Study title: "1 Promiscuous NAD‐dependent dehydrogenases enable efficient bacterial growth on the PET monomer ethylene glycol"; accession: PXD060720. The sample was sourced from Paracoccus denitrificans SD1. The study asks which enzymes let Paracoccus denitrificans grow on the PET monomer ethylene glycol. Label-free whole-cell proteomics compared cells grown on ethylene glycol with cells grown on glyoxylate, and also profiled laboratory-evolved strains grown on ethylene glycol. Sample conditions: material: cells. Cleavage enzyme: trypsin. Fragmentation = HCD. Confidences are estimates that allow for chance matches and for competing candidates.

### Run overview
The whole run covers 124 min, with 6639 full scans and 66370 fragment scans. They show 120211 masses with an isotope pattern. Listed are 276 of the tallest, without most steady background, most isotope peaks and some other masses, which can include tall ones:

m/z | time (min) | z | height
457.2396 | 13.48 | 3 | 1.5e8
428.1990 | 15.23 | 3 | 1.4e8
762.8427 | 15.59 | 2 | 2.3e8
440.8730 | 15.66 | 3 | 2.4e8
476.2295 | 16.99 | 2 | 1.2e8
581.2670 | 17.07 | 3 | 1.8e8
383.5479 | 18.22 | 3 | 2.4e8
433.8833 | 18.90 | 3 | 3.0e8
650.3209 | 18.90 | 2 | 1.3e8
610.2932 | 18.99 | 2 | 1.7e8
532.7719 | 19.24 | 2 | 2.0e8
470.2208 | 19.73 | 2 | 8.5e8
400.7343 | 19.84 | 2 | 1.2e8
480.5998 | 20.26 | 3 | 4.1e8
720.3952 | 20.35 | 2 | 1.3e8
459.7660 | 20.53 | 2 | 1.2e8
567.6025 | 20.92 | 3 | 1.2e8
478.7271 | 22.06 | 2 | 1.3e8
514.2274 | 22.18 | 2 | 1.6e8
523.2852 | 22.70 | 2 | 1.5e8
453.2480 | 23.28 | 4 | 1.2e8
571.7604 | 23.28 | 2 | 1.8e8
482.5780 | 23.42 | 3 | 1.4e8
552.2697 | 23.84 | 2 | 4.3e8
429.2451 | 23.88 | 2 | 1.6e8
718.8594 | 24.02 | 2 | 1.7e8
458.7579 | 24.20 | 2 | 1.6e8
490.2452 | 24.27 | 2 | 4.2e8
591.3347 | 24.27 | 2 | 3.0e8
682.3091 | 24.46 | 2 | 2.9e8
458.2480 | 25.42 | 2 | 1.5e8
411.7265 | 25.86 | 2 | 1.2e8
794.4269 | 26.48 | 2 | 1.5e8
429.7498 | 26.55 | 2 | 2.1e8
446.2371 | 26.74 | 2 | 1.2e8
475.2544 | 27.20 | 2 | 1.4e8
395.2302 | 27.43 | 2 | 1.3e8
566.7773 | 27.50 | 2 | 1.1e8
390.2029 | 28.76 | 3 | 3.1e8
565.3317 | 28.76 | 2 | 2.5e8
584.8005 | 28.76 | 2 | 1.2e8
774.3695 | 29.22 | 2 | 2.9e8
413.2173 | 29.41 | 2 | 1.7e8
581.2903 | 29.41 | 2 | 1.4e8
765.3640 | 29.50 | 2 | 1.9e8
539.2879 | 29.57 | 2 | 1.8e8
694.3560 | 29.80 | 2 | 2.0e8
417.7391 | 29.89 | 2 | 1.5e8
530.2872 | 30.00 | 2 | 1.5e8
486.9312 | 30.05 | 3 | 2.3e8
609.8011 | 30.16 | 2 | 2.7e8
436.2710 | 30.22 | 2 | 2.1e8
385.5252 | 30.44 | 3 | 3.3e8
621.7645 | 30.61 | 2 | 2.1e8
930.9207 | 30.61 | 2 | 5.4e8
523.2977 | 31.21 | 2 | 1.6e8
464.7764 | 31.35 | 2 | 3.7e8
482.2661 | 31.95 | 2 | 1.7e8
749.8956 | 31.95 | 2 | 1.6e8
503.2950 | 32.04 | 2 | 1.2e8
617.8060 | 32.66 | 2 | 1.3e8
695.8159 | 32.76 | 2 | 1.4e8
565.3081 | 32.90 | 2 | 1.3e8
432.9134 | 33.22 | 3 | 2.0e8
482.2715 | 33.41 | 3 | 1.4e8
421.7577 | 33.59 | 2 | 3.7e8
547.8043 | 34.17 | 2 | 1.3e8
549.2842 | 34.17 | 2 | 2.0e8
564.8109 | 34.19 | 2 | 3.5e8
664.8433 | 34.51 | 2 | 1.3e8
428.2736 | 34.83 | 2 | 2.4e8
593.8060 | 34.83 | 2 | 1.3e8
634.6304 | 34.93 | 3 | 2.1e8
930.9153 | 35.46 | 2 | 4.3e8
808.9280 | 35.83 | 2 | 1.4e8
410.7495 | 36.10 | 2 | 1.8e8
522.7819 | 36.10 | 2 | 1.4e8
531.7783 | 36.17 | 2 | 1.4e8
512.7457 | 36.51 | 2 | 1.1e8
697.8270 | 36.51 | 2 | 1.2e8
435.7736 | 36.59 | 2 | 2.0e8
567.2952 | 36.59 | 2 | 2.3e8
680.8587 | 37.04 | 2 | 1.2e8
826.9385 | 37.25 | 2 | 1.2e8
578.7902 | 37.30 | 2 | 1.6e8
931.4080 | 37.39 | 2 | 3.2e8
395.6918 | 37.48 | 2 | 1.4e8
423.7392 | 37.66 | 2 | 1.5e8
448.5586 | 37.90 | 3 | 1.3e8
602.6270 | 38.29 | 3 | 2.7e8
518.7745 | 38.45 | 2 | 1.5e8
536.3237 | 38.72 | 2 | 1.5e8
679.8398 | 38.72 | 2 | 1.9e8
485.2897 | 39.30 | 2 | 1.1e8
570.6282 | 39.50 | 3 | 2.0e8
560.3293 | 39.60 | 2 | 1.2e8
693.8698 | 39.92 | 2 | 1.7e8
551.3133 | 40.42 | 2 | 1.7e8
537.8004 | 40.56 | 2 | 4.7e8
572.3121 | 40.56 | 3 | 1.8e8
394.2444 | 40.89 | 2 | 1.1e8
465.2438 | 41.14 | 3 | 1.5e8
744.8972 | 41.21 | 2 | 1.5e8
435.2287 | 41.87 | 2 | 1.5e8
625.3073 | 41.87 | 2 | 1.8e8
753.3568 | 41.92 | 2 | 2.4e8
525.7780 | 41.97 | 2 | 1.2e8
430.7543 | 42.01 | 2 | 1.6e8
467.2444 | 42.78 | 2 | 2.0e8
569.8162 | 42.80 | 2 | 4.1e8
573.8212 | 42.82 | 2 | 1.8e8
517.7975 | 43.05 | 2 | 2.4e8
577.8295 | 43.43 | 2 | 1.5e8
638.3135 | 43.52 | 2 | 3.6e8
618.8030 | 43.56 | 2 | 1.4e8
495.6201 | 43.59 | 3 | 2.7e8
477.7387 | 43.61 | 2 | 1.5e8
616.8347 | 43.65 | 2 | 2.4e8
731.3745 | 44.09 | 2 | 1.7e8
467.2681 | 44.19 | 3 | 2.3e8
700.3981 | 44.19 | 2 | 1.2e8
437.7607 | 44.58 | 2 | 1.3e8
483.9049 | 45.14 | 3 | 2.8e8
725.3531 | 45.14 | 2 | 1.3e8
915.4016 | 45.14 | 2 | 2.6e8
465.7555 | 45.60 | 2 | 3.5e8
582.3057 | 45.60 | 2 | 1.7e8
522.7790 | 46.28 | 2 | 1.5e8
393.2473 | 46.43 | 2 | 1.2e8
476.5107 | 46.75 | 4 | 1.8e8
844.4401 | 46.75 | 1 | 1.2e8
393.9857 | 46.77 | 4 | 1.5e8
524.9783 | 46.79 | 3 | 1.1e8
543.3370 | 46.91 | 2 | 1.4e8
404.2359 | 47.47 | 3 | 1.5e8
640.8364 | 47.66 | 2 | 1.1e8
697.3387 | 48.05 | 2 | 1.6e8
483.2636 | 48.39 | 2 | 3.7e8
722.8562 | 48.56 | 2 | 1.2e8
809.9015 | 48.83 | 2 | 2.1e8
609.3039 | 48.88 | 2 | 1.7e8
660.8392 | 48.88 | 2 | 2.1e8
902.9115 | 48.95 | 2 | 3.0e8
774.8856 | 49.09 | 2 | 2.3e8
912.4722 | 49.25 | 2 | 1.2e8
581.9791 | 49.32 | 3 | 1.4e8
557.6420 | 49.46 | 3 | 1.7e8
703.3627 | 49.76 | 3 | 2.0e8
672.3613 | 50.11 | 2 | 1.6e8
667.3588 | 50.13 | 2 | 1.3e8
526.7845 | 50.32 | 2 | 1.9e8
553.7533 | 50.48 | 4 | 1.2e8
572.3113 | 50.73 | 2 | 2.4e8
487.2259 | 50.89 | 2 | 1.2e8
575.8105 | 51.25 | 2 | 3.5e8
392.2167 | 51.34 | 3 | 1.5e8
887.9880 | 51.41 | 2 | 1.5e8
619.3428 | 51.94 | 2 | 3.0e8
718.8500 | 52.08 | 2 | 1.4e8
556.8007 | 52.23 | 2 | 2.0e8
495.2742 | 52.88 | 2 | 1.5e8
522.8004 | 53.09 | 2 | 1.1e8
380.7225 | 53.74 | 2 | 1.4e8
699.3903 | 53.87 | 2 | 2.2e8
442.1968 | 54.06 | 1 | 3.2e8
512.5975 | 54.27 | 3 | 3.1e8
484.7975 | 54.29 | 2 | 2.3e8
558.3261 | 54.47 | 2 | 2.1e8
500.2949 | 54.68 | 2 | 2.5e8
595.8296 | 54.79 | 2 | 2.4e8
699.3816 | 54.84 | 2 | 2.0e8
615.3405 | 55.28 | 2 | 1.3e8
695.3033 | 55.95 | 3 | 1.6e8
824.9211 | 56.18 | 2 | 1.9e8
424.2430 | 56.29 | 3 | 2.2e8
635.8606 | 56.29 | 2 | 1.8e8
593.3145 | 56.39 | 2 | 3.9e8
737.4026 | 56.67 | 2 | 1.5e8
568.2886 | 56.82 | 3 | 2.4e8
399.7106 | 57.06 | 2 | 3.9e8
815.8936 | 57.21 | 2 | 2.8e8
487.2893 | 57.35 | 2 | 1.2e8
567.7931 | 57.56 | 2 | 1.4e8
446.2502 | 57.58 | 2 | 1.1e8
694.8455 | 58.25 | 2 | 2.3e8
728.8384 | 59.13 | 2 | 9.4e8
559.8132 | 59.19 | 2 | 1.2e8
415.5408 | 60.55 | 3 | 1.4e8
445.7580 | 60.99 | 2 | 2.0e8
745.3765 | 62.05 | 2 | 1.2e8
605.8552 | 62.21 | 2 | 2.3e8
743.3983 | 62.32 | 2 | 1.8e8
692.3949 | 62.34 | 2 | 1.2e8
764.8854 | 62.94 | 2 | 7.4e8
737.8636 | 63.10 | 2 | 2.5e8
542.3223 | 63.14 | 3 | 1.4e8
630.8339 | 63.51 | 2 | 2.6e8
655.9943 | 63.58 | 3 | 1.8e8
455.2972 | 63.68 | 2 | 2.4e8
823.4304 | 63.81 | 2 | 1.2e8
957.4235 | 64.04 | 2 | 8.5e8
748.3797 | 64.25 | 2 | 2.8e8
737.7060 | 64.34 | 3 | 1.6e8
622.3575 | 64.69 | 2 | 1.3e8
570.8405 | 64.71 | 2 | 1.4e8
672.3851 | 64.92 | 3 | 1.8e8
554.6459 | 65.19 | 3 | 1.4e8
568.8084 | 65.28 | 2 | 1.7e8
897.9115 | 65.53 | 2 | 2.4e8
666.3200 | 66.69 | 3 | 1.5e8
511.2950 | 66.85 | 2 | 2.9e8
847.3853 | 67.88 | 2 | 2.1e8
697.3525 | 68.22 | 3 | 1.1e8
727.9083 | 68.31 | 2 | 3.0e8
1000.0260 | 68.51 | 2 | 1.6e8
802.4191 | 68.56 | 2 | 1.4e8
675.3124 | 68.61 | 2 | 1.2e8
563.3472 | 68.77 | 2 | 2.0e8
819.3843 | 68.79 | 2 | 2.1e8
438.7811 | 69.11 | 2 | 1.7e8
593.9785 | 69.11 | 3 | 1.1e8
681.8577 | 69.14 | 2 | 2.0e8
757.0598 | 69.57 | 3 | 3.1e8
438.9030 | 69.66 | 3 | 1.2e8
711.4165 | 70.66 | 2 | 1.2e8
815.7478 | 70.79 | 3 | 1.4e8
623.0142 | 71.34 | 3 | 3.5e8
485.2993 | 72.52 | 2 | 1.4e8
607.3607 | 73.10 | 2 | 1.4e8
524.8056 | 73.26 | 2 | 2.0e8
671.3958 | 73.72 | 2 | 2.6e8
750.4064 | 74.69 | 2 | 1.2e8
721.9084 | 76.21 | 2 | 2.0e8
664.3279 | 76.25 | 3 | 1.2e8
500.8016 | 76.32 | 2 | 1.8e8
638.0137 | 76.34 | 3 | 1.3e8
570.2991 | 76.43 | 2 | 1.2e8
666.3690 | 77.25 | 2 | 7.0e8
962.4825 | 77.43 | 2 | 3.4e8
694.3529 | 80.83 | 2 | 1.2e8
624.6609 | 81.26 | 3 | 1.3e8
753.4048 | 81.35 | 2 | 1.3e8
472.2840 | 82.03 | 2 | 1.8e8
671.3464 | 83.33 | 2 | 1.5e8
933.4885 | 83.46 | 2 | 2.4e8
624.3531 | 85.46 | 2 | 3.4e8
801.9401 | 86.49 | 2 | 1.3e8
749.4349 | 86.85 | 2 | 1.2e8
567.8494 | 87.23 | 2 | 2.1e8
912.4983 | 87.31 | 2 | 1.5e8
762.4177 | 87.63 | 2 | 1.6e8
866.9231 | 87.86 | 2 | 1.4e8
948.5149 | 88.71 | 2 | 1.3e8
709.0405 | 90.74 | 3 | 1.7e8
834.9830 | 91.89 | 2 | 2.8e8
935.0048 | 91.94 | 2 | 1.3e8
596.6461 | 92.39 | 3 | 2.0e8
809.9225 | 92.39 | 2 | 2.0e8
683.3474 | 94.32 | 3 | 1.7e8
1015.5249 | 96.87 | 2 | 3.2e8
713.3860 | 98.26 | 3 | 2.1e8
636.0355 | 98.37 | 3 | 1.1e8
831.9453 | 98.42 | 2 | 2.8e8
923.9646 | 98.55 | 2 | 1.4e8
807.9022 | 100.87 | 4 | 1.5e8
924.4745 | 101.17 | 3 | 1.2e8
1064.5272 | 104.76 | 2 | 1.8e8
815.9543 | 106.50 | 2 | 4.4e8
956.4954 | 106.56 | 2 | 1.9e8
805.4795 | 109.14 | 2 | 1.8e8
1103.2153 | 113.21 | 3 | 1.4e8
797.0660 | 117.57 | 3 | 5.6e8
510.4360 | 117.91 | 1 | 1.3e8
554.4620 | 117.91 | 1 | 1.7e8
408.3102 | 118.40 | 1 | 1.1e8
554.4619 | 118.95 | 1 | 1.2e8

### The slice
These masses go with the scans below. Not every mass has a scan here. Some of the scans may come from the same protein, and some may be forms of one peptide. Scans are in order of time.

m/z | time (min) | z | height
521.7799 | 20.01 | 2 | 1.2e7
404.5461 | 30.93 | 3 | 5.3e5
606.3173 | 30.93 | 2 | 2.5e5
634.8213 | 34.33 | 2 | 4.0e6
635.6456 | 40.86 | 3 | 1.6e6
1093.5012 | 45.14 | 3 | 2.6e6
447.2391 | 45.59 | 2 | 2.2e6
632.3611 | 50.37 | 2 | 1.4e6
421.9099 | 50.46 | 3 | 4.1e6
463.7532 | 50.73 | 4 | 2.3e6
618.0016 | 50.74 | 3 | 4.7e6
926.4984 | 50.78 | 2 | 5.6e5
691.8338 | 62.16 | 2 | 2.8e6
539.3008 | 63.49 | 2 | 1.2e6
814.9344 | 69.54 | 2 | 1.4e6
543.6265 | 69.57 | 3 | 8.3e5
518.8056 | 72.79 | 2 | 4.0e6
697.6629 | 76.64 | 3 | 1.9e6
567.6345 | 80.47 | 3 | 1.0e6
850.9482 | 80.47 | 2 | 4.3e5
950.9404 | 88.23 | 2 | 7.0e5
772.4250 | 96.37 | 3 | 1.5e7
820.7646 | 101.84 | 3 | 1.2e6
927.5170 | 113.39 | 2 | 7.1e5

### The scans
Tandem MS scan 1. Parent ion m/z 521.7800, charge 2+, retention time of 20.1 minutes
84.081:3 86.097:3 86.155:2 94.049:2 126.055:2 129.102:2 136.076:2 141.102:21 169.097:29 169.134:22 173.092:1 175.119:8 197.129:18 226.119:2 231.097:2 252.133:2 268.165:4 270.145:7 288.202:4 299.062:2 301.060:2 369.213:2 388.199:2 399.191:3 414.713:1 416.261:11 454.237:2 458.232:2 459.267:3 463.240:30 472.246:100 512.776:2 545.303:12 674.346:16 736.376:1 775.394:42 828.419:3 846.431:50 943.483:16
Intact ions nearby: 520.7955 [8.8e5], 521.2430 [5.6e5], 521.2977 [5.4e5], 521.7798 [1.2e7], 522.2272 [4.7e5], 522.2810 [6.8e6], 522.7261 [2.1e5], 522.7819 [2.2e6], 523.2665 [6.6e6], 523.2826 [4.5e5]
Assignments: nothing assigned
What it could be: unassigned

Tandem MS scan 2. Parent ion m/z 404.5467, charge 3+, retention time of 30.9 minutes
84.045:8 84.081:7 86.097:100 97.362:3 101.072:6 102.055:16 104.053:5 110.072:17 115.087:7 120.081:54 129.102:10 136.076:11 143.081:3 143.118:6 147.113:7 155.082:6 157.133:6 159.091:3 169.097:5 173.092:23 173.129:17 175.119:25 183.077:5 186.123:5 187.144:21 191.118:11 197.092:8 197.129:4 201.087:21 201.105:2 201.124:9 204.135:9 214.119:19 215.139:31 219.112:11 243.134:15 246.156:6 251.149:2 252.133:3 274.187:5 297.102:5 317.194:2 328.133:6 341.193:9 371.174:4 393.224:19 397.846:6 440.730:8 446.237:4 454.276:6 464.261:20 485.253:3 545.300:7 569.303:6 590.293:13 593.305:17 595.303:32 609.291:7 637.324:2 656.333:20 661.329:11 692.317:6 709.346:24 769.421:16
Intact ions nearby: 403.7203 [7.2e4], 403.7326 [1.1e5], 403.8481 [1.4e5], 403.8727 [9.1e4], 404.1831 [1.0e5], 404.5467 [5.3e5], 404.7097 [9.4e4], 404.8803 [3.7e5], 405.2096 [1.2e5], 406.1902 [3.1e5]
Assignments:
* 147.113 = y1
* 204.135 = y2
* 341.193 = y3
* 454.276 = y4
* 569.303 = y5
* 656.333 = y6
* 769.421 = y7
* 485.253 = y9++
* 243.134 = b2
* 129.102 = y1-H2O
* 186.123 = y2-H2O
* 440.730 = y8-H2O++
* 215.139 = a2
* 84.045 = imm E-H2O
* 84.081 = imm K-NH3
* 86.097 = imm L/I
* 102.055 = imm E
* 110.072 = imm H
What it could be:
1. LEAELSDLHGK | 99%
From: 5-aminolevulinate synthase (hemA, P43089)
Further peaks fit a co-eluting peptide: VNMAFAR/2 at m/z 404.71, with y1 175.119, b2 214.119, y2 246.156, y3 393.224, y4 464.261, y5 595.303, y6 709.346

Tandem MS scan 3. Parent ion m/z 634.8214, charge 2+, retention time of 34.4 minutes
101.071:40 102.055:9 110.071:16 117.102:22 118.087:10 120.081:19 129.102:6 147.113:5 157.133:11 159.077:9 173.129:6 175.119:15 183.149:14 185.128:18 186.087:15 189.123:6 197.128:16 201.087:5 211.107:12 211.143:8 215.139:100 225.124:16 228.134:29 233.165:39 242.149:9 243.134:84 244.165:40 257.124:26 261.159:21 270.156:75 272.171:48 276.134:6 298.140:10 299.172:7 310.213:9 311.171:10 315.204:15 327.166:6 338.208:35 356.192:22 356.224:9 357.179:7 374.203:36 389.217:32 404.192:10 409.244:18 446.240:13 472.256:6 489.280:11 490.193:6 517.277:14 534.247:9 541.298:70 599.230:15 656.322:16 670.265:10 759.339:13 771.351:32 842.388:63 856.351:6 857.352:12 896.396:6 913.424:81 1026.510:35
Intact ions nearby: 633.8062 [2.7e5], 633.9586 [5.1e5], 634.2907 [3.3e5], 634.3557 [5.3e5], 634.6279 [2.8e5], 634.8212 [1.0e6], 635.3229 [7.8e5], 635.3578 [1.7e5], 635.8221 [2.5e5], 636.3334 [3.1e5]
Assignments:
* 147.113 = y1
* 244.165 = y2
* 315.204 = y3
* 541.298 = y5
* 656.322 = y6
* 771.351 = y7
* 842.388 = y8
* 913.424 = y9
* 1026.510 = y10
* 243.134 = b2
* 129.102 = y1-H2O
* 896.396 = y9-NH3
* 225.124 = b2-H2O
* 338.208 = b3-H2O
* 409.244 = b4-H2O
* 102.055 = a1
* 215.139 = a2
* 157.133 = LA-CO internal
* 185.128 = LA internal
* 201.087 = EA internal
* 298.140 = PEA internal
What it could be:
1. ELLAADDPEAPK | 99%
From: 5-aminolevulinate synthase (hemA, P43089)

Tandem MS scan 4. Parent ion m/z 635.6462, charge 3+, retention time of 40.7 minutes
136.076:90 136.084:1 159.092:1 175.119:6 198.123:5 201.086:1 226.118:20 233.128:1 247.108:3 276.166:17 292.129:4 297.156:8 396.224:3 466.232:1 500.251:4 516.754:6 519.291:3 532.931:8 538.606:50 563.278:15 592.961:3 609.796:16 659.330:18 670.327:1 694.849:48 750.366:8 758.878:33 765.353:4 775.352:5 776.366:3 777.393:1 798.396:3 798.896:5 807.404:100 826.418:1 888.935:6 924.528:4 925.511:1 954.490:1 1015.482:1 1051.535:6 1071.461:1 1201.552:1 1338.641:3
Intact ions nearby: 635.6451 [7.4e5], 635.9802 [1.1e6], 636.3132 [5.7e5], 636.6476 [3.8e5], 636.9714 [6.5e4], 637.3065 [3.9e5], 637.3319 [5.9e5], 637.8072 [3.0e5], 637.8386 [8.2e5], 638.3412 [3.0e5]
Assignments:
* 175.119 = y1
* 276.166 = y2
* 563.278 = y5
* 775.352 = y7
* 466.232 = y8++
* 516.754 = y9++
* 609.796 = y10++
* 659.330 = y11++
* 694.849 = y12++
* 758.878 = y13++
* 807.404 = y14++
* 538.606 = y14+++
* 888.935 = y15++
* 592.961 = y15+++
* 292.129 = b3
* 1015.482 = y9-NH3
* 1201.552 = y10-NH3
* 750.366 = y13-NH3++
* 798.396 = y14-H2O++
* 798.896 = y14-NH3++
* 198.123 = PQ-CO internal
* 226.118 = PQ internal
* 297.156 = PQA internal
* 396.224 = PQAV internal
* 136.076 = imm Y
* 159.092 = imm W
What it could be:
1. GAYPQAVWTRPDGTETR | 99%
From: 5-aminolevulinate synthase (hemA, P43089)

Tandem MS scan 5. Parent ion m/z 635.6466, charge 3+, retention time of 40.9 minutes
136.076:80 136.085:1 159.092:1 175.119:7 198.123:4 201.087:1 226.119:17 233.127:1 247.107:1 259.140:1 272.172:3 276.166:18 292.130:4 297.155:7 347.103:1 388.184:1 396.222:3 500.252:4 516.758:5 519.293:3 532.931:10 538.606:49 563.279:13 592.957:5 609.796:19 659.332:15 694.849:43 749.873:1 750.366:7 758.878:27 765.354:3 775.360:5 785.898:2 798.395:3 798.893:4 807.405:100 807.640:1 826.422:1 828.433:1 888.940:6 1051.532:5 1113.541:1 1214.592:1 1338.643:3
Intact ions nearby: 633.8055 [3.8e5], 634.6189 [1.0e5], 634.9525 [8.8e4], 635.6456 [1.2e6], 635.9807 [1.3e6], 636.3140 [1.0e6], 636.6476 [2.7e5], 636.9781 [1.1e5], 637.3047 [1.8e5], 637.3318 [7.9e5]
The same precursor as scan 4 and at about the same time. The peaks in common include scan 4's y10++, y11++, y12++, y13++, y14++, y14+++, y15++ and y15+++.
Assignments:
* 175.119 = y1
* 276.166 = y2
* 563.279 = y5
* 775.360 = y7
* 388.184 = y7++
* 516.758 = y9++
* 609.796 = y10++
* 659.332 = y11++
* 694.849 = y12++
* 758.878 = y13++
* 807.405 = y14++
* 538.606 = y14+++
* 888.940 = y15++
* 592.957 = y15+++
* 292.130 = b3
* 259.140 = y2-NH3
* 749.873 = y13-H2O++
* 750.366 = y13-NH3++
* 798.395 = y14-H2O++
* 798.893 = y14-NH3++
* 1113.541 = b10-NH3
* 198.123 = PQ-CO internal
* 226.119 = PQ internal
* 297.155 = PQA internal
* 396.222 = PQAV internal
* 136.076 = imm Y
* 159.092 = imm W
What it could be:
1. GAYPQAVWTRPDGTETR | 99%
From: 5-aminolevulinate synthase (hemA, P43089)

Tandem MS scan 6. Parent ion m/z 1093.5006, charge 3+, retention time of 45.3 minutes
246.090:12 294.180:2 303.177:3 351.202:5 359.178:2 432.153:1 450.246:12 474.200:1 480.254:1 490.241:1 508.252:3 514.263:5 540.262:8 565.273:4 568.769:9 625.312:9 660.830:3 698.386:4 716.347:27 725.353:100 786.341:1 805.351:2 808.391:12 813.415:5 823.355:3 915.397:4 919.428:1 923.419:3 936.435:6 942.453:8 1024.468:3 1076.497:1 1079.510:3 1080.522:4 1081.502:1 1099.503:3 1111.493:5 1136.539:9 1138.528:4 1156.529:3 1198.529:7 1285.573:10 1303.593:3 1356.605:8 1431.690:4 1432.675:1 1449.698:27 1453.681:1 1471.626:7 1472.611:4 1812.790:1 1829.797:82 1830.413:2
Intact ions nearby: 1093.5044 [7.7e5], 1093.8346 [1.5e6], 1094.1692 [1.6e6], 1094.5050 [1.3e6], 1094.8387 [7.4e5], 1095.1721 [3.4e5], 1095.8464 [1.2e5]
Assignments: nothing assigned
What it could be: unidentified

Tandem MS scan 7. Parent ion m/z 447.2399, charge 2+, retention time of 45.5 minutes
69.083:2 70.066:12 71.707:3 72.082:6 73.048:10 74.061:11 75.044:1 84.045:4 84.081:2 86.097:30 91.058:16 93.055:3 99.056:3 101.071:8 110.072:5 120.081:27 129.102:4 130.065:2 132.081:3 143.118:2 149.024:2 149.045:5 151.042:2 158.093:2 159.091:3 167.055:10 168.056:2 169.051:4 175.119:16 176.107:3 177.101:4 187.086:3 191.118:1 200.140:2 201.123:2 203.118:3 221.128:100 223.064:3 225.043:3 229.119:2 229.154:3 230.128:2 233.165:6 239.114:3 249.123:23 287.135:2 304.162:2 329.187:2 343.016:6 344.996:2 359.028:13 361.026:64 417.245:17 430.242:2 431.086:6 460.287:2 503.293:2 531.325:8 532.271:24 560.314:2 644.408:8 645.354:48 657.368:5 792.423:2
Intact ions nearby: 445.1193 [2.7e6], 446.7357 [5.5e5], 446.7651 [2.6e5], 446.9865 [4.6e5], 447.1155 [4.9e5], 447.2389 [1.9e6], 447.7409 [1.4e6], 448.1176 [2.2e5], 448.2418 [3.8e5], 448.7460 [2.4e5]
Assignments:
* 175.119 = y1
* 304.162 = y2
* 417.245 = y3
* 532.271 = y4
* 645.354 = y5
* 792.423 = y6
* 249.123 = b2
* 158.093 = y1-NH3
* 287.135 = y2-NH3
* 74.061 = a1
* 221.128 = a2
* 201.123 = ID-CO internal
* 229.119 = ID internal
* 84.045 = imm E-H2O
* 86.097 = imm L/I
* 120.081 = imm F
What it could be:
1. TFIDIER | 99%
From: 5-aminolevulinate synthase (hemA, P43089)

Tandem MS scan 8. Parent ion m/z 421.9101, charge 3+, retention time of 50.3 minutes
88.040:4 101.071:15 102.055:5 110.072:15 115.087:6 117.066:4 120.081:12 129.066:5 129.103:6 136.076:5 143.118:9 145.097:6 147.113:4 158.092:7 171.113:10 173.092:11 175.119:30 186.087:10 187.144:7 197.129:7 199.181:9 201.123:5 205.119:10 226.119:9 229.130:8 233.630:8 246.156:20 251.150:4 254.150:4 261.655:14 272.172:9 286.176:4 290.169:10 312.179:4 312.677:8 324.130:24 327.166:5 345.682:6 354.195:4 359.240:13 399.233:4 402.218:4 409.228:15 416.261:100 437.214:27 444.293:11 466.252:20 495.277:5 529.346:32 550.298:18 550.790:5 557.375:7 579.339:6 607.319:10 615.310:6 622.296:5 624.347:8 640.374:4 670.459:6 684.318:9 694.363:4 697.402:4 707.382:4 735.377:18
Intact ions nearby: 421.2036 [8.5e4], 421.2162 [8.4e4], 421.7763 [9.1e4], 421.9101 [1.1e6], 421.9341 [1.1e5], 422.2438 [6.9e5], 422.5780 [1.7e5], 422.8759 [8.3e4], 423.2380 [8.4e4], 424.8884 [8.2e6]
Assignments:
* 175.119 = y1
* 246.156 = y2
* 359.240 = y3
* 416.261 = y4
* 529.346 = y5
* 324.130 = b3
* 437.214 = b4
* 550.298 = b5
* 607.319 = b6
* 735.377 = b7
* 158.092 = y1-NH3
* 229.130 = y2-NH3
* 399.233 = y4-NH3
* 640.374 = y6-NH3
* 697.402 = y7-NH3
* 707.382 = a7
* 143.118 = IG-CO internal
* 171.113 = IG internal
* 186.087 = GQ internal
* 251.150 = HL internal
* 88.040 = imm D
* 101.071 = imm Q
* 110.072 = imm H
What it could be:
1. ADHLIGQLGLAR | 99%
From: Amino acid/amide ABC transporter ATP-binding protein 1, HAAT family (Pden_1716, A1B2R9)

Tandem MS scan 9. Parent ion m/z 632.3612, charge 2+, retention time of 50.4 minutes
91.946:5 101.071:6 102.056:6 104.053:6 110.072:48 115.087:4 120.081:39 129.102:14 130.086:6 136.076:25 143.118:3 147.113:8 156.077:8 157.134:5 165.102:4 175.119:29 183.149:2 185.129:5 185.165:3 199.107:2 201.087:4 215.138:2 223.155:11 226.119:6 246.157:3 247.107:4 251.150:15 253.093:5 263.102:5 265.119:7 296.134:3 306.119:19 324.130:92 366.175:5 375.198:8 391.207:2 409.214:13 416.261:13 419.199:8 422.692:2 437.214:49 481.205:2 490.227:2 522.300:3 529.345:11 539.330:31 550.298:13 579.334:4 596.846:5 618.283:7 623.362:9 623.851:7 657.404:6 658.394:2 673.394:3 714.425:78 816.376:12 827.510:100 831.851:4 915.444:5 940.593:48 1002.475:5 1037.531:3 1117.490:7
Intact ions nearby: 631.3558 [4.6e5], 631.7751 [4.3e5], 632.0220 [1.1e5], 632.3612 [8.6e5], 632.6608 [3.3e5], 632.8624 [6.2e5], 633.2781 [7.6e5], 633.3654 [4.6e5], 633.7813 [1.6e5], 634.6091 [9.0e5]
The same neutral mass as scan 8, in a different charge state and at about the same time. Recurring here: that scan's b3, b4, b5, y1, y2, y4 and y5.
Assignments:
* 175.119 = y1
* 246.157 = y2
* 416.261 = y4
* 529.345 = y5
* 657.404 = y6
* 714.425 = y7
* 827.510 = y8
* 940.593 = y9
* 539.330 = y10++
* 596.846 = y11++
* 324.130 = b3
* 437.214 = b4
* 550.298 = b5
* 306.119 = b3-H2O
* 419.199 = b4-H2O
* 296.134 = a3
* 522.300 = a5
* 623.362 = parent-H2O++
* 623.851 = parent-NH3++
* 157.134 = LA-CO internal
* 185.129 = LA internal
* 223.155 = HL-CO internal
* 251.150 = HL internal
* 253.093 = DH internal
* 366.175 = DHL internal
* 101.071 = imm Q
* 110.072 = imm H
What it could be:
1. ADHLIGQLGLAR | 99%
From: Amino acid/amide ABC transporter ATP-binding protein 1, HAAT family (Pden_1716, A1B2R9)

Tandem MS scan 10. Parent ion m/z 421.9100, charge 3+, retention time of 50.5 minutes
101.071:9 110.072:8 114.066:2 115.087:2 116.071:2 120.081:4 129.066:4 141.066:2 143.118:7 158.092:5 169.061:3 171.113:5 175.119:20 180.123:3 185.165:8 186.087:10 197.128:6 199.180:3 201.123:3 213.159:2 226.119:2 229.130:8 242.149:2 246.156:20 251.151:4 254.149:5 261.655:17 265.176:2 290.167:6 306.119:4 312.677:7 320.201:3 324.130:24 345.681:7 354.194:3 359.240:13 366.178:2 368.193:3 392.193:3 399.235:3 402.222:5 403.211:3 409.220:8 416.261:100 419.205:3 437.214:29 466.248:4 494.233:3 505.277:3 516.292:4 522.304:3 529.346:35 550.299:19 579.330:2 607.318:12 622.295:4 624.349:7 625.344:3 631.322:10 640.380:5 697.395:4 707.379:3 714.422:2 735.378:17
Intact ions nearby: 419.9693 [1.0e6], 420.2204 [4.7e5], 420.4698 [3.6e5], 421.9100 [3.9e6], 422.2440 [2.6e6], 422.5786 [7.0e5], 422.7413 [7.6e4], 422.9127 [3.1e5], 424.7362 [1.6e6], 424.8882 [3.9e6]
The same precursor as scan 8 and at about the same time. Shared peaks include that scan's b5, b6, b7, y1, y2, y3, y4 and y5.
Assignments:
* 175.119 = y1
* 246.156 = y2
* 359.240 = y3
* 180.123 = y3++
* 416.261 = y4
* 529.346 = y5
* 265.176 = y5++
* 714.422 = y7
* 324.130 = b3
* 437.214 = b4
* 550.299 = b5
* 607.318 = b6
* 735.378 = b7
* 368.193 = b7++
* 158.092 = y1-NH3
* 229.130 = y2-NH3
* 399.235 = y4-NH3
* 640.380 = y6-NH3
* 697.395 = y7-NH3
* 169.061 = b2-H2O
* 306.119 = b3-H2O
* 419.205 = b4-H2O
* 409.220 = a4
* 522.304 = a5
* 707.379 = a7
* 143.118 = IG-CO internal
* 171.113 = IG internal
* 186.087 = GQ internal
* 242.149 = QL internal
* 251.151 = HL internal
* 366.178 = DHL internal
* 101.071 = imm Q
* 110.072 = imm H
What it could be:
1. ADHLIGQLGLAR | 99%
From: Amino acid/amide ABC transporter ATP-binding protein 1, HAAT family (Pden_1716, A1B2R9)

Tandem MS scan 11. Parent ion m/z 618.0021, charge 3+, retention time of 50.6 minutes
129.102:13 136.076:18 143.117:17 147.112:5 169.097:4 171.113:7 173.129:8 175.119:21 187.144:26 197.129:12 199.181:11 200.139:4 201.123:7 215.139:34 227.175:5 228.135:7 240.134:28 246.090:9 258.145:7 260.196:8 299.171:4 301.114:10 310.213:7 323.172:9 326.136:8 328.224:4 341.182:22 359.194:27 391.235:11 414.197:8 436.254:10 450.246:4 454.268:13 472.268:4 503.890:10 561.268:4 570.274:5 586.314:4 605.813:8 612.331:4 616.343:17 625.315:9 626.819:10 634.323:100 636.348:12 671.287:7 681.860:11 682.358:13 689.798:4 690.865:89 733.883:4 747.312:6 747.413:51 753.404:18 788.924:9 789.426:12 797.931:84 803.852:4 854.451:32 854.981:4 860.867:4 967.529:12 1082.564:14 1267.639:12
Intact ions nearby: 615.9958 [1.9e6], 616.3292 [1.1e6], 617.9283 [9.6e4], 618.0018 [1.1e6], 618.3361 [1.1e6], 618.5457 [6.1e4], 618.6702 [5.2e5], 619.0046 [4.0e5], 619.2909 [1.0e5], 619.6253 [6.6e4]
Assignments:
* 147.112 = y1
* 616.343 = y5
* 753.404 = y6
* 854.451 = y7
* 967.529 = y8
* 1082.564 = y9
* 605.813 = y10++
* 1267.639 = y11
* 634.323 = y11++
* 690.865 = y12++
* 797.931 = y14++
* 258.145 = b3
* 359.194 = b4
* 472.268 = b5
* 747.413 = b14++
* 129.102 = y1-H2O
* 625.315 = y11-H2O++
* 681.860 = y12-H2O++
* 682.358 = y12-NH3++
* 788.924 = y14-H2O++
* 789.426 = y14-NH3++
* 240.134 = b3-H2O
* 341.182 = b4-H2O
* 454.268 = b5-H2O
* 612.331 = parent-NH3+++
* 143.117 = LG-CO internal
* 171.113 = LG internal
* 173.129 = SI-CO internal
* 187.144 = IT-CO internal
* 197.129 = IT-H2O internal
* 199.181 = LL-CO internal
* 201.123 = SI internal
* 215.139 = IT internal
* 227.175 = LL internal
* 299.171 = LGQ internal
* 301.114 = GQD internal
* 310.213 = ITL-H2O internal
* 328.224 = ITL internal
* 414.197 = LGQD internal
What it could be:
1. GSITLLGQDITHTRPDK | 99%
From: Amino acid/amide ABC transporter ATP-binding protein 1, HAAT family (Pden_1716, A1B2R9)

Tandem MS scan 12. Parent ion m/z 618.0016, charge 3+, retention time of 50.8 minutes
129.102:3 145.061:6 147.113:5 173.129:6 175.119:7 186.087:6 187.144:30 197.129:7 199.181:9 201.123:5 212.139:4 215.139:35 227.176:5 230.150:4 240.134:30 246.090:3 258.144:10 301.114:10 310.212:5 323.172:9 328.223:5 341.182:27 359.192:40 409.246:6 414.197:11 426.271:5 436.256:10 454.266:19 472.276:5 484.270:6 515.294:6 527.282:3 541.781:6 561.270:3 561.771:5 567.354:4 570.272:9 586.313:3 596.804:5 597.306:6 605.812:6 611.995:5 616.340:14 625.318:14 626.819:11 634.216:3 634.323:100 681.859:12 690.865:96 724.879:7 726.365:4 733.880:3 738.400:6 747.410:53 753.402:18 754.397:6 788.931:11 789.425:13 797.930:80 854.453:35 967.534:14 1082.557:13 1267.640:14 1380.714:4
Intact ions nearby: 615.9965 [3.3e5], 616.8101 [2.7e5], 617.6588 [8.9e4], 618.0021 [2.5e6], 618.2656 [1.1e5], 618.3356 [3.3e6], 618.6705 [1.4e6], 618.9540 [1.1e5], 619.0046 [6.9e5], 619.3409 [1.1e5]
Same precursor as scan 11 and at about the same time. Recurring here: scan 11's y7, y8, y9, y10++, y11, y11++, y12++ and y14++.
Assignments:
* 147.113 = y1
* 515.294 = y4
* 616.340 = y5
* 753.402 = y6
* 854.453 = y7
* 967.534 = y8
* 484.270 = y8++
* 1082.557 = y9
* 541.781 = y9++
* 605.812 = y10++
* 1267.640 = y11
* 634.323 = y11++
* 1380.714 = y12
* 690.865 = y12++
* 797.930 = y14++
* 145.061 = b2
* 258.144 = b3
* 359.192 = b4
* 472.276 = b5
* 747.410 = b14++
* 129.102 = y1-H2O
* 596.804 = y10-H2O++
* 625.318 = y11-H2O++
* 681.859 = y12-H2O++
* 788.931 = y14-H2O++
* 789.425 = y14-NH3++
* 240.134 = b3-H2O
* 341.182 = b4-H2O
* 454.266 = b5-H2O
* 567.354 = b6-H2O
* 738.400 = b14-H2O++
* 230.150 = a3
* 611.995 = parent-H2O+++
* 173.129 = SI-CO internal
* 186.087 = GQ internal
* 187.144 = IT-CO internal
* 197.129 = IT-H2O internal
* 199.181 = LL-CO internal
* 201.123 = SI internal
* 215.139 = IT internal
* 227.176 = LL internal
* 301.114 = GQD internal
* 310.212 = ITL-H2O internal
* 328.223 = ITL internal
* 414.197 = LGQD internal
* 597.306 = y10-H2O++ isotope
What it could be:
1. GSITLLGQDITHTRPDK | 99%
From: Amino acid/amide ABC transporter ATP-binding protein 1, HAAT family (Pden_1716, A1B2R9)

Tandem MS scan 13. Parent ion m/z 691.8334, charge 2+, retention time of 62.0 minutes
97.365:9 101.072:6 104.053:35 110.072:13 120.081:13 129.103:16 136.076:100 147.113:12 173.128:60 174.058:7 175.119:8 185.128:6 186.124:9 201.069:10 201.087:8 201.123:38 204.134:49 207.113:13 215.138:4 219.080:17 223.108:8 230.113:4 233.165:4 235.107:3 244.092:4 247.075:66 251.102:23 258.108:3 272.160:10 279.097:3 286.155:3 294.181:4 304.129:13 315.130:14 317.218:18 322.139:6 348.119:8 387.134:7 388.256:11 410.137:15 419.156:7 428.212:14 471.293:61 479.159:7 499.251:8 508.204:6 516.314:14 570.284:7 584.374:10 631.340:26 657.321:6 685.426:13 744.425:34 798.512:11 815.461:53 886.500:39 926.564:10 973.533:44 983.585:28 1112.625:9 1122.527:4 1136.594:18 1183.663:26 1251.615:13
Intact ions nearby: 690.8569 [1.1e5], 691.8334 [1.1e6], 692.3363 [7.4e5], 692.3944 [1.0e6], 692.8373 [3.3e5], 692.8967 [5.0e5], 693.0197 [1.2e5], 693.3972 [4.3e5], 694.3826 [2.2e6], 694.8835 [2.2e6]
Assignments:
* 147.113 = y1
* 204.134 = y2
* 317.218 = y3
* 388.256 = y4
* 516.314 = y5
* 631.340 = y6
* 744.425 = y7
* 815.461 = y8
* 886.500 = y9
* 973.533 = y10
* 1136.594 = y11
* 1251.615 = y12
* 247.075 = b2
* 410.137 = b3
* 129.103 = y1-H2O
* 186.124 = y2-H2O
* 479.159 = b4-H2O
* 219.080 = a2
* 185.128 = AL internal
* 223.108 = YS-CO internal
* 230.113 = SAA internal
* 244.092 = DQ internal
* 251.102 = YS internal
* 279.097 = DY internal
* 304.129 = YSA-H2O internal
* 315.130 = DQA internal
* 322.139 = YSA internal
* 428.212 = ALDQ internal
* 101.072 = imm Q
* 104.053 = imm M
* 136.076 = imm Y
What it could be:
1. MDYSAALDQAIGK | 99%
From: 5-aminolevulinate synthase (hemA, P43089)
Further peaks fit a co-eluting peptide: TVAEGGALTLPGIGK/2 at m/z 692.39, with b2 201.123, b3 272.160, y5 471.293, y6 584.374, y7 685.426, y8 798.512, y10 926.564, y11 983.585, y12 1112.625, y13 1183.663

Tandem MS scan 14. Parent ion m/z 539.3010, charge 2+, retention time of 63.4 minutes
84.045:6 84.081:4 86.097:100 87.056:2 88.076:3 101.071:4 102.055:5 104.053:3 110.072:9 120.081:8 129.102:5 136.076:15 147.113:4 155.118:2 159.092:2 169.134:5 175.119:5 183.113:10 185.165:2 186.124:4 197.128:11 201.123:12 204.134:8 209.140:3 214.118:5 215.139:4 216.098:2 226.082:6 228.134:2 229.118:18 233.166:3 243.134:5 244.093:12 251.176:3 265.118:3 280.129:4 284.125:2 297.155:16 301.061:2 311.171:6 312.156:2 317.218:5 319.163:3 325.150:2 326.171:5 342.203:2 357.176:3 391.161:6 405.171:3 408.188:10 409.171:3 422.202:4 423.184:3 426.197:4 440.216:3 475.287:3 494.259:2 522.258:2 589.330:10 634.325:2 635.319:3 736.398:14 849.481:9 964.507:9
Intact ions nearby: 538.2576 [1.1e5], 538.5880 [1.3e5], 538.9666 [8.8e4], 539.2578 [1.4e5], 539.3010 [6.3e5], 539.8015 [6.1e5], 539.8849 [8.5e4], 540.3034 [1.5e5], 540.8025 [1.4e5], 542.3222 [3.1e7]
Assignments:
* 147.113 = y1
* 204.134 = y2
* 317.218 = y3
* 475.287 = y5
* 589.330 = y6
* 736.398 = y7
* 849.481 = y8
* 964.507 = y9
* 229.118 = b2
* 342.203 = b3
* 129.102 = y1-H2O
* 186.124 = y2-H2O
* 201.123 = a2
* 197.128 = TL-H2O internal
* 215.139 = TL internal
* 84.081 = imm K-NH3
* 86.097 = imm L/I
* 87.056 = imm N
* 120.081 = imm F
What it could be:
1. IDIFNGTLGK | 99%
From: 5-aminolevulinate synthase (hemA, P43089)

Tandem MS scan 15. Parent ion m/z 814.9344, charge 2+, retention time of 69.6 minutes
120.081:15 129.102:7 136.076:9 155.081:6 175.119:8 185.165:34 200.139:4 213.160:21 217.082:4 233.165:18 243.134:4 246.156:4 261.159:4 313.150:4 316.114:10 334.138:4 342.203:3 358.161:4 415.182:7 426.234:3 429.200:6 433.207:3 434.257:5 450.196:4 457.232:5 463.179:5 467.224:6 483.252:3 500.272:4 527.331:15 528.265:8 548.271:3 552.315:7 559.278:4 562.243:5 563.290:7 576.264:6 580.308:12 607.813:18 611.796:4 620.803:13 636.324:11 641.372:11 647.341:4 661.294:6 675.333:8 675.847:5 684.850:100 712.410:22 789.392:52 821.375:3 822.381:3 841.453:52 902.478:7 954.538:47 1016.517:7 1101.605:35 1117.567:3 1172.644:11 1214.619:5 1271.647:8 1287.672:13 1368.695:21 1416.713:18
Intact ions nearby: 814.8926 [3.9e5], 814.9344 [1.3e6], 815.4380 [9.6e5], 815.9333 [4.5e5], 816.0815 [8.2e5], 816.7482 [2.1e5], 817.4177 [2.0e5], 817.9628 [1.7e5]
Assignments:
* 175.119 = y1
* 246.156 = y2
* 527.331 = y5
* 641.372 = y6
* 712.410 = y7
* 841.453 = y8
* 954.538 = y9
* 1101.605 = y10
* 1172.644 = y11
* 1287.672 = y12
* 1416.713 = y13
* 213.160 = b2
* 342.203 = b3
* 457.232 = b4
* 528.265 = b5
* 675.333 = b6
* 185.165 = a2
* 500.272 = a5
* 647.341 = a6
* 233.165 = FI-CO internal
* 243.134 = IE internal
* 261.159 = FI internal
* 316.114 = EDA internal
* 334.138 = DAF internal
* 358.161 = IED internal
* 429.200 = IEDA internal
* 463.179 = EDAF internal
* 120.081 = imm F
What it could be:
1. VIEDAFIEANPALAR | 99%
From: Ribonuclease T2 (Pden_2259, A1B4A7)

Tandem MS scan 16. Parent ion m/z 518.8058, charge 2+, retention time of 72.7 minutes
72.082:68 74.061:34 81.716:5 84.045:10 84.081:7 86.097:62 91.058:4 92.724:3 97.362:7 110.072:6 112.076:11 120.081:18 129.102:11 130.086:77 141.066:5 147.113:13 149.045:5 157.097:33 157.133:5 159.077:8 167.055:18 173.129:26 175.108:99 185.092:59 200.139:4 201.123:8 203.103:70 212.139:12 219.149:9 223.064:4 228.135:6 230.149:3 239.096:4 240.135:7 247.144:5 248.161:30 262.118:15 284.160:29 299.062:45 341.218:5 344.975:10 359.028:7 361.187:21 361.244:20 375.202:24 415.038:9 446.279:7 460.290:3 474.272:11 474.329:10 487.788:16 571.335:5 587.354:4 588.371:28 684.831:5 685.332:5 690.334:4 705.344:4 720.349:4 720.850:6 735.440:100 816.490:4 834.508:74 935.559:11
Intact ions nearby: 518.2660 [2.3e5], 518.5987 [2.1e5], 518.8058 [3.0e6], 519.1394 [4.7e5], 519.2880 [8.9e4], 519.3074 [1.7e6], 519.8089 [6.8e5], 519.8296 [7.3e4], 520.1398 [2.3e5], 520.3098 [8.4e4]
Assignments:
* 147.113 = y1
* 248.161 = y2
* 361.244 = y3
* 474.329 = y4
* 588.371 = y5
* 735.440 = y6
* 834.508 = y7
* 935.559 = y8
* 203.103 = b2
* 129.102 = y1-H2O
* 130.086 = y1-NH3
* 230.149 = y2-H2O
* 816.490 = y7-H2O
* 185.092 = b2-H2O
* 284.160 = b3-H2O
* 74.061 = a1
* 175.108 = a2
* 173.129 = TV-CO internal
* 200.139 = NL-CO internal
* 201.123 = TV internal
* 219.149 = VF-CO internal
* 228.135 = NL internal
* 247.144 = VF internal
* 262.118 = FN internal
* 341.218 = NLL internal
* 361.187 = VFN internal
* 375.202 = FNL internal
* 474.272 = VFNL internal
* 72.082 = imm V
* 84.081 = imm K-NH3
* 86.097 = imm L/I
* 120.081 = imm F
What it could be:
1. TTVFNLLTK | 99%
From: Amino acid/amide ABC transporter ATP-binding protein 1, HAAT family (Pden_1716, A1B2R9)

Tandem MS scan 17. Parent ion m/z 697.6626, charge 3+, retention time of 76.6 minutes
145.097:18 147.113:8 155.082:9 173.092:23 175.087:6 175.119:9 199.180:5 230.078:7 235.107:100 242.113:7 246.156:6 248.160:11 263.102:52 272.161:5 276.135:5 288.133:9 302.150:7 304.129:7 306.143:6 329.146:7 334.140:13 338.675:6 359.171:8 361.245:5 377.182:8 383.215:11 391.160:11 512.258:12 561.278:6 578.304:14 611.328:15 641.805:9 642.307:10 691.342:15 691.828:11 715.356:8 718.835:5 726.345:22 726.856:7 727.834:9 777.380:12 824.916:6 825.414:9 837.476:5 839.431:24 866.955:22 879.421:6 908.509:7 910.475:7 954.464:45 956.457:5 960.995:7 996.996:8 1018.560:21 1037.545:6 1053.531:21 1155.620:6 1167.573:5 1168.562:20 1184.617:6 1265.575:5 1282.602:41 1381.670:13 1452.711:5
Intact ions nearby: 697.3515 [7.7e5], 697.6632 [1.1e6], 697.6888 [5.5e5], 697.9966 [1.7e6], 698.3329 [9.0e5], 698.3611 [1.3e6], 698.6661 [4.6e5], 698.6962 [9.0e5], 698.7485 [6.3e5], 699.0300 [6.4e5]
Assignments:
* 175.119 = y1
* 246.156 = y2
* 383.215 = y3
* 512.258 = y4
* 611.328 = y5
* 726.345 = y6
* 839.431 = y7
* 954.464 = y8
* 1053.531 = y9
* 1168.562 = y10
* 1282.602 = y11
* 641.805 = y11++
* 1381.670 = y12
* 691.342 = y12++
* 1452.711 = y13
* 726.856 = y13++
* 777.380 = y14++
* 879.421 = y16++
* 263.102 = b2
* 334.140 = b3
* 391.160 = b4
* 1265.575 = y11-NH3
* 235.107 = a2
* 306.143 = a3
* 145.097 = TA-CO internal
* 155.082 = TA-H2O internal
* 173.092 = TA internal
* 230.078 = ND internal
* 272.161 = TAV internal
* 276.135 = FAG internal
* 329.146 = VND internal
* 377.182 = AGFT internal
* 642.307 = y11++ isotope
What it could be:
1. DFAGFTAVNDVDLDVEHAR | 99%
From: Amino acid/amide ABC transporter ATP-binding protein 1, HAAT family (Pden_1716, A1B2R9)

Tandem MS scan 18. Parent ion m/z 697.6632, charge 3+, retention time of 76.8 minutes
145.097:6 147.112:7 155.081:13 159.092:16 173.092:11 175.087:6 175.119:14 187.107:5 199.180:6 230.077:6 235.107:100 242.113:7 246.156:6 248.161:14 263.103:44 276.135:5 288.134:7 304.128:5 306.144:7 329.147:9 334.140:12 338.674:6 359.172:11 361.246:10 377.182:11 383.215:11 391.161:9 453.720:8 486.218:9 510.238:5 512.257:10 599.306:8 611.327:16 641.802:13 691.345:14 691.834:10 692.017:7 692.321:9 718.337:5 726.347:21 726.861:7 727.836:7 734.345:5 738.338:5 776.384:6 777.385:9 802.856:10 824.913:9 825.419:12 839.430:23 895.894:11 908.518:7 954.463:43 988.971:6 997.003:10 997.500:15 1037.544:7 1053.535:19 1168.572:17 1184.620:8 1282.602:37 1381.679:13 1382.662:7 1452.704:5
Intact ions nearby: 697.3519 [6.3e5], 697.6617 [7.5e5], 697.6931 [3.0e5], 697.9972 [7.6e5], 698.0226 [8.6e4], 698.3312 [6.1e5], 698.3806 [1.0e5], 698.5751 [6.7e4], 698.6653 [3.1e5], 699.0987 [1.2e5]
The same precursor as scan 17 and at about the same time. Shared peaks include scan 17's y10, y11, y11++, y12, y12++, y13, y13++ and y14++.
Assignments:
* 175.119 = y1
* 246.156 = y2
* 383.215 = y3
* 512.257 = y4
* 611.327 = y5
* 726.347 = y6
* 839.430 = y7
* 954.463 = y8
* 1053.535 = y9
* 1168.572 = y10
* 1282.602 = y11
* 641.802 = y11++
* 1381.679 = y12
* 691.345 = y12++
* 1452.704 = y13
* 726.861 = y13++
* 777.385 = y14++
* 263.103 = b2
* 334.140 = b3
* 391.161 = b4
* 718.337 = y13-NH3++
* 235.107 = a2
* 306.144 = a3
* 145.097 = TA-CO internal
* 155.081 = TA-H2O internal
* 173.092 = TA internal
* 230.077 = ND internal
* 276.135 = FAG internal
* 329.147 = VND internal
* 377.182 = AGFT internal
What it could be:
1. DFAGFTAVNDVDLDVEHAR | 99%
From: Amino acid/amide ABC transporter ATP-binding protein 1, HAAT family (Pden_1716, A1B2R9)

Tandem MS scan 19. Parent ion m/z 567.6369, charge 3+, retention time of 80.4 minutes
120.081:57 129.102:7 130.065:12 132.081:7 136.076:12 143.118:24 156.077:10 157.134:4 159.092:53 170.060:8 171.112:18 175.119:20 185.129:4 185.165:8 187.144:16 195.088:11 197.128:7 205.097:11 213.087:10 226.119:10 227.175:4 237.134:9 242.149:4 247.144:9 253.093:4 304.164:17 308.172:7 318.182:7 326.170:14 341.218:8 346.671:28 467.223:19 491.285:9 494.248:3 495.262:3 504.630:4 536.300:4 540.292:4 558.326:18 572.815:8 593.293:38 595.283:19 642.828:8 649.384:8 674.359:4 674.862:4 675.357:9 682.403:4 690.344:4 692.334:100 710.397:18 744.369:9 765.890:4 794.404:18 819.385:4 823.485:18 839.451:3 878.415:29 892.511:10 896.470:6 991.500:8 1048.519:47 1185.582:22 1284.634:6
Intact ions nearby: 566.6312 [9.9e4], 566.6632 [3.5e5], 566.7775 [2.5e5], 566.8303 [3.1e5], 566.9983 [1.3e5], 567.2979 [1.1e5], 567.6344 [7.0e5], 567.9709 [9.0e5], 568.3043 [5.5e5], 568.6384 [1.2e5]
Assignments:
* 175.119 = y1
* 304.164 = y2
* 467.223 = y3
* 595.283 = y4
* 692.334 = y5
* 346.671 = y5++
* 878.415 = y6
* 991.500 = y7
* 1048.519 = y8
* 1185.582 = y9
* 593.293 = y9++
* 1284.634 = y10
* 642.828 = y10++
* 765.890 = y12++
* 794.404 = y13++
* 171.112 = b2
* 318.182 = b3
* 710.397 = b7
* 823.485 = b8
* 143.118 = a2
* 682.403 = a7
* 195.088 = HG internal
* 205.097 = GF internal
* 226.119 = PQ internal
* 237.134 = VH internal
* 247.144 = FV internal
* 308.172 = HGL internal
* 494.248 = HGLW internal
* 120.081 = imm F
* 136.076 = imm Y
* 159.092 = imm W
What it could be:
1. LGFVVHGLWPQYER | 99%
From: Ribonuclease T2 (Pden_2259, A1B4A7)

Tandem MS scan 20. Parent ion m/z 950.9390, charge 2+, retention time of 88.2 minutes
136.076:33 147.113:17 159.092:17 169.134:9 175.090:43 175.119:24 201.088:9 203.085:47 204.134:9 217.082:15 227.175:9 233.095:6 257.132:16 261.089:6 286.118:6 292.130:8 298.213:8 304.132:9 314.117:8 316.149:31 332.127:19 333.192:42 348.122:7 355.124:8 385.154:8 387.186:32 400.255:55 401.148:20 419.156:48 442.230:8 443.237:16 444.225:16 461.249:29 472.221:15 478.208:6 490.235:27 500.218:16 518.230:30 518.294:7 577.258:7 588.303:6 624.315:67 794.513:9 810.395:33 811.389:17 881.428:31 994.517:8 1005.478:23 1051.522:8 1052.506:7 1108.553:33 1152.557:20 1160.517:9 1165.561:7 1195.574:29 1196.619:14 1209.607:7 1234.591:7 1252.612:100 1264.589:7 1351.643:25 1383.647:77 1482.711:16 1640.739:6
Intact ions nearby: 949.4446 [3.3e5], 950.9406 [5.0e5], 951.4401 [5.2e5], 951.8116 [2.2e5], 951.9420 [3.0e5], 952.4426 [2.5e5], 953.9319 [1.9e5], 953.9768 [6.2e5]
Assignments:
* 147.113 = y1
* 333.192 = y2
* 461.249 = y3
* 624.315 = y4
* 810.395 = y5
* 881.428 = y6
* 994.517 = y7
* 1051.522 = y8
* 1108.553 = y9
* 1195.574 = y10
* 1252.612 = y11
* 1383.647 = y12
* 1482.711 = y13
* 203.085 = b2
* 304.132 = b3
* 419.156 = b4
* 518.230 = b5
* 443.237 = y3-H2O
* 444.225 = y3-NH3
* 1234.591 = y11-H2O
* 286.118 = b3-H2O
* 401.148 = b4-H2O
* 500.218 = b5-H2O
* 175.090 = a2
* 490.235 = a5
* 217.082 = TD internal
* 233.095 = MT internal
* 292.130 = YQ internal
* 316.149 = TDV internal
* 348.122 = MTD internal
* 478.208 = WYQ internal
* 136.076 = imm Y
* 159.092 = imm W
What it could be:
1. AMTDVMGSGGLAWYQWK | 99%
From: Ribonuclease T2 (Pden_2259, A1B4A7)

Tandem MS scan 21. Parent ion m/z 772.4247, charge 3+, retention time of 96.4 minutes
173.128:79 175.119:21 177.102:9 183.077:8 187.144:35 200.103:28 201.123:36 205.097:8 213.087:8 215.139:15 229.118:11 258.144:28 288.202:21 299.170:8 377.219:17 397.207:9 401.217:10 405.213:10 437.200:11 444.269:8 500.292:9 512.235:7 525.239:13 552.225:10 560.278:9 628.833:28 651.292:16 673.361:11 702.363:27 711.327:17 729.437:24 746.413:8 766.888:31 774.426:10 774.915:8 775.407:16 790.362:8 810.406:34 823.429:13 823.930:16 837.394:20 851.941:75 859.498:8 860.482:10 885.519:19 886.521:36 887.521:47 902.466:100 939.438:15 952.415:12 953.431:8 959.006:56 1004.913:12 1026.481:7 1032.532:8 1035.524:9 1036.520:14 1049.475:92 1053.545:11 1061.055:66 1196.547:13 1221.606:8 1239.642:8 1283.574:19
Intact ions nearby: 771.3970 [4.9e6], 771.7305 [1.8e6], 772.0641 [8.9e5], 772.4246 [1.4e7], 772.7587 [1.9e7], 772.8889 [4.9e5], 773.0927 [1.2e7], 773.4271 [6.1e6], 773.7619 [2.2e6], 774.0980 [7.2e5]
Assignments: nothing assigned
What it could be: no reliable match

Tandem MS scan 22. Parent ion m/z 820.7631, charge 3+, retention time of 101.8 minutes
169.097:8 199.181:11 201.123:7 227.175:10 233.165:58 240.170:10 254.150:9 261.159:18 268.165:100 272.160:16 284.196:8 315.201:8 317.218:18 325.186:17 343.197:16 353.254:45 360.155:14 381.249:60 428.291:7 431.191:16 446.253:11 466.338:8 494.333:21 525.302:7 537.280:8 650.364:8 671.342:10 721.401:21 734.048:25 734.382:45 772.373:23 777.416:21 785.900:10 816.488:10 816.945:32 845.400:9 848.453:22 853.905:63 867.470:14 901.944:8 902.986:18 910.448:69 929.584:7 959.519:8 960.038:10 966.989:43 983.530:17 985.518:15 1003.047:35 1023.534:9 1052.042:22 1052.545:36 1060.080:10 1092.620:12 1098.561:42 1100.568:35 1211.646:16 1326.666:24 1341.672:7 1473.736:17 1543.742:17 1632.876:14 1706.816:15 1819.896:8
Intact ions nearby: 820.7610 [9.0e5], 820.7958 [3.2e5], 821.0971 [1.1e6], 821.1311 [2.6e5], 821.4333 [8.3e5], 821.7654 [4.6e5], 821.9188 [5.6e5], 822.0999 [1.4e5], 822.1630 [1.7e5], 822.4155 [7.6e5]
Assignments:
* 317.218 = y3
* 777.416 = y7
* 848.453 = y8
* 985.518 = y9
* 1341.672 = y12
* 671.342 = y12++
* 1543.742 = y14
* 772.373 = y14++
* 1706.816 = y15
* 853.905 = y15++
* 1819.896 = y16
* 910.448 = y16++
* 966.989 = y17++
* 1023.534 = y18++
* 1052.042 = y19++
* 1100.568 = y20++
* 734.048 = y20+++
* 261.159 = b2
* 845.400 = y15-NH3++
* 233.165 = a2
* 268.165 = PGL internal
* 284.196 = GLI internal
* 381.249 = PGLI internal
* 494.333 = PGLII internal
* 734.382 = y20+++ isotope
* 1052.545 = y19++ isotope
What it could be:
1. LFPGLIIYSDELNHASMIEGIK | 99%
From: 5-aminolevulinate synthase (hemA, P43089)

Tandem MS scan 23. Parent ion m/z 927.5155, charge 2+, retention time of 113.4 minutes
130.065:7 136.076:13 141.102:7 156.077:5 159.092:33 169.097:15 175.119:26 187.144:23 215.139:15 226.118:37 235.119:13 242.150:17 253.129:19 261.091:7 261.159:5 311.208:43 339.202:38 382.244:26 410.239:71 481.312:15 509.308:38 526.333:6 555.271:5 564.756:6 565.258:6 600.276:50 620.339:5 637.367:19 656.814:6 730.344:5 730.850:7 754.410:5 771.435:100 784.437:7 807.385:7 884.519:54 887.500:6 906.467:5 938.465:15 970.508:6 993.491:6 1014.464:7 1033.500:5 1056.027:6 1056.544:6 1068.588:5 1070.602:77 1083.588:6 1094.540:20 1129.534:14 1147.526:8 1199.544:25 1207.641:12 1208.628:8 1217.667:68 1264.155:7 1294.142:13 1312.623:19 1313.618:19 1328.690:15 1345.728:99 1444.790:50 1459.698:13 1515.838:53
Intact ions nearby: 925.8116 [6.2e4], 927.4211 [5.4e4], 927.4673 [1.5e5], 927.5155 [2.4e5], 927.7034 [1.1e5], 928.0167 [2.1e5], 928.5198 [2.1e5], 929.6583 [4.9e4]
Assignments:
* 175.119 = y1
* 771.435 = y7
* 884.519 = y8
* 1070.602 = y9
* 1217.667 = y10
* 1345.728 = y11
* 1444.790 = y12
* 1515.838 = y13
* 169.097 = b2
* 226.118 = b3
* 339.202 = b4
* 410.239 = b5
* 509.308 = b6
* 637.367 = b7
* 784.437 = b8
* 970.508 = b9
* 1083.588 = b10
* 754.410 = y7-NH3
* 1328.690 = y11-NH3
* 620.339 = b7-NH3
* 141.102 = a2
* 311.208 = a4
* 382.244 = a5
* 481.312 = a6
* 242.150 = AGL internal
* 159.092 = imm W
What it could be:
1. PAGLAVQFWLPLSALDR | 99%
From: Amino acid/amide ABC transporter ATP-binding protein 1, HAAT family (Pden_1716, A1B2R9)

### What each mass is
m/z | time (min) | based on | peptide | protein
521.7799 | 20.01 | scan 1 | no label | -
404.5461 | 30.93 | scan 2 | LEAELSDLHGK | hemA
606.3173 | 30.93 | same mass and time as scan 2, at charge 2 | LEAELSDLHGK | hemA
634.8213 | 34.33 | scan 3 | ELLAADDPEAPK | hemA
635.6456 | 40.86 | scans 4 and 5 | GAYPQAVWTRPDGTETR | hemA
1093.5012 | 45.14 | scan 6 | no label | -
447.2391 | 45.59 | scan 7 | TFIDIER | hemA
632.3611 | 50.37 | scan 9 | ADHLIGQLGLAR | Amino acid/amide ABC transporter ATP-binding protein 1, HAAT family (A1B2R9)
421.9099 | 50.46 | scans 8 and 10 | ADHLIGQLGLAR | Amino acid/amide ABC transporter ATP-binding protein 1, HAAT family (A1B2R9)
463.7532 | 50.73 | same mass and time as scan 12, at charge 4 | GSITLLGQDITHTRPDK | Amino acid/amide ABC transporter ATP-binding protein 1, HAAT family (A1B2R9)
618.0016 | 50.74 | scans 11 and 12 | GSITLLGQDITHTRPDK | Amino acid/amide ABC transporter ATP-binding protein 1, HAAT family (A1B2R9)
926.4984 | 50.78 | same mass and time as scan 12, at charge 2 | GSITLLGQDITHTRPDK | Amino acid/amide ABC transporter ATP-binding protein 1, HAAT family (A1B2R9)
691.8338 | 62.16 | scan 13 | MDYSAALDQAIGK | hemA
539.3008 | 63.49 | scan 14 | IDIFNGTLGK | hemA
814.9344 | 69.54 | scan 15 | VIEDAFIEANPALAR | Ribonuclease T2 (A1B4A7)
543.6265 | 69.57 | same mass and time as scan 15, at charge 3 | VIEDAFIEANPALAR | Ribonuclease T2 (A1B4A7)
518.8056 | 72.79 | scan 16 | TTVFNLLTK | Amino acid/amide ABC transporter ATP-binding protein 1, HAAT family (A1B2R9)
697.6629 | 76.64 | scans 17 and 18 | DFAGFTAVNDVDLDVEHAR | Amino acid/amide ABC transporter ATP-binding protein 1, HAAT family (A1B2R9)
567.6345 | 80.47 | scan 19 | LGFVVHGLWPQYER | Ribonuclease T2 (A1B4A7)
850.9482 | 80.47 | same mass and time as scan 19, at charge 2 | LGFVVHGLWPQYER | Ribonuclease T2 (A1B4A7)
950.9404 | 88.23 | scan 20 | AMTDVMGSGGLAWYQWK | Ribonuclease T2 (A1B4A7)
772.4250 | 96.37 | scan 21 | no label | -
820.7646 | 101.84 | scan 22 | LFPGLIIYSDELNHASMIEGIK | hemA
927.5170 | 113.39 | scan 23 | PAGLAVQFWLPLSALDR | Amino acid/amide ABC transporter ATP-binding protein 1, HAAT family (A1B2R9)

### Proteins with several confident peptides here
- Scans 2, 3, 4, 5, 7, 13, 14 and 22: 7 peptides of 5-aminolevulinate synthase (hemA, P43089). These scans cover residues 1-13, 22-28, 31-47, 96-106, 129-150, 169-180 and 239-248 of its 409 residues.
- Scans 8, 9, 10, 11, 12, 16, 17, 18 and 23: 5 peptides of Amino acid/amide ABC transporter ATP-binding protein 1, HAAT family (Pden_1716, A1B2R9). These scans cover residues 23-41, 54-62, 69-85, 117-133 and 138-149 of its 258 residues.
- Scans 15, 19 and 20: 3 peptides of Ribonuclease T2 (Pden_2259, A1B4A7). These scans cover residues 54-67, 87-103 and 146-160 of its 206 residues.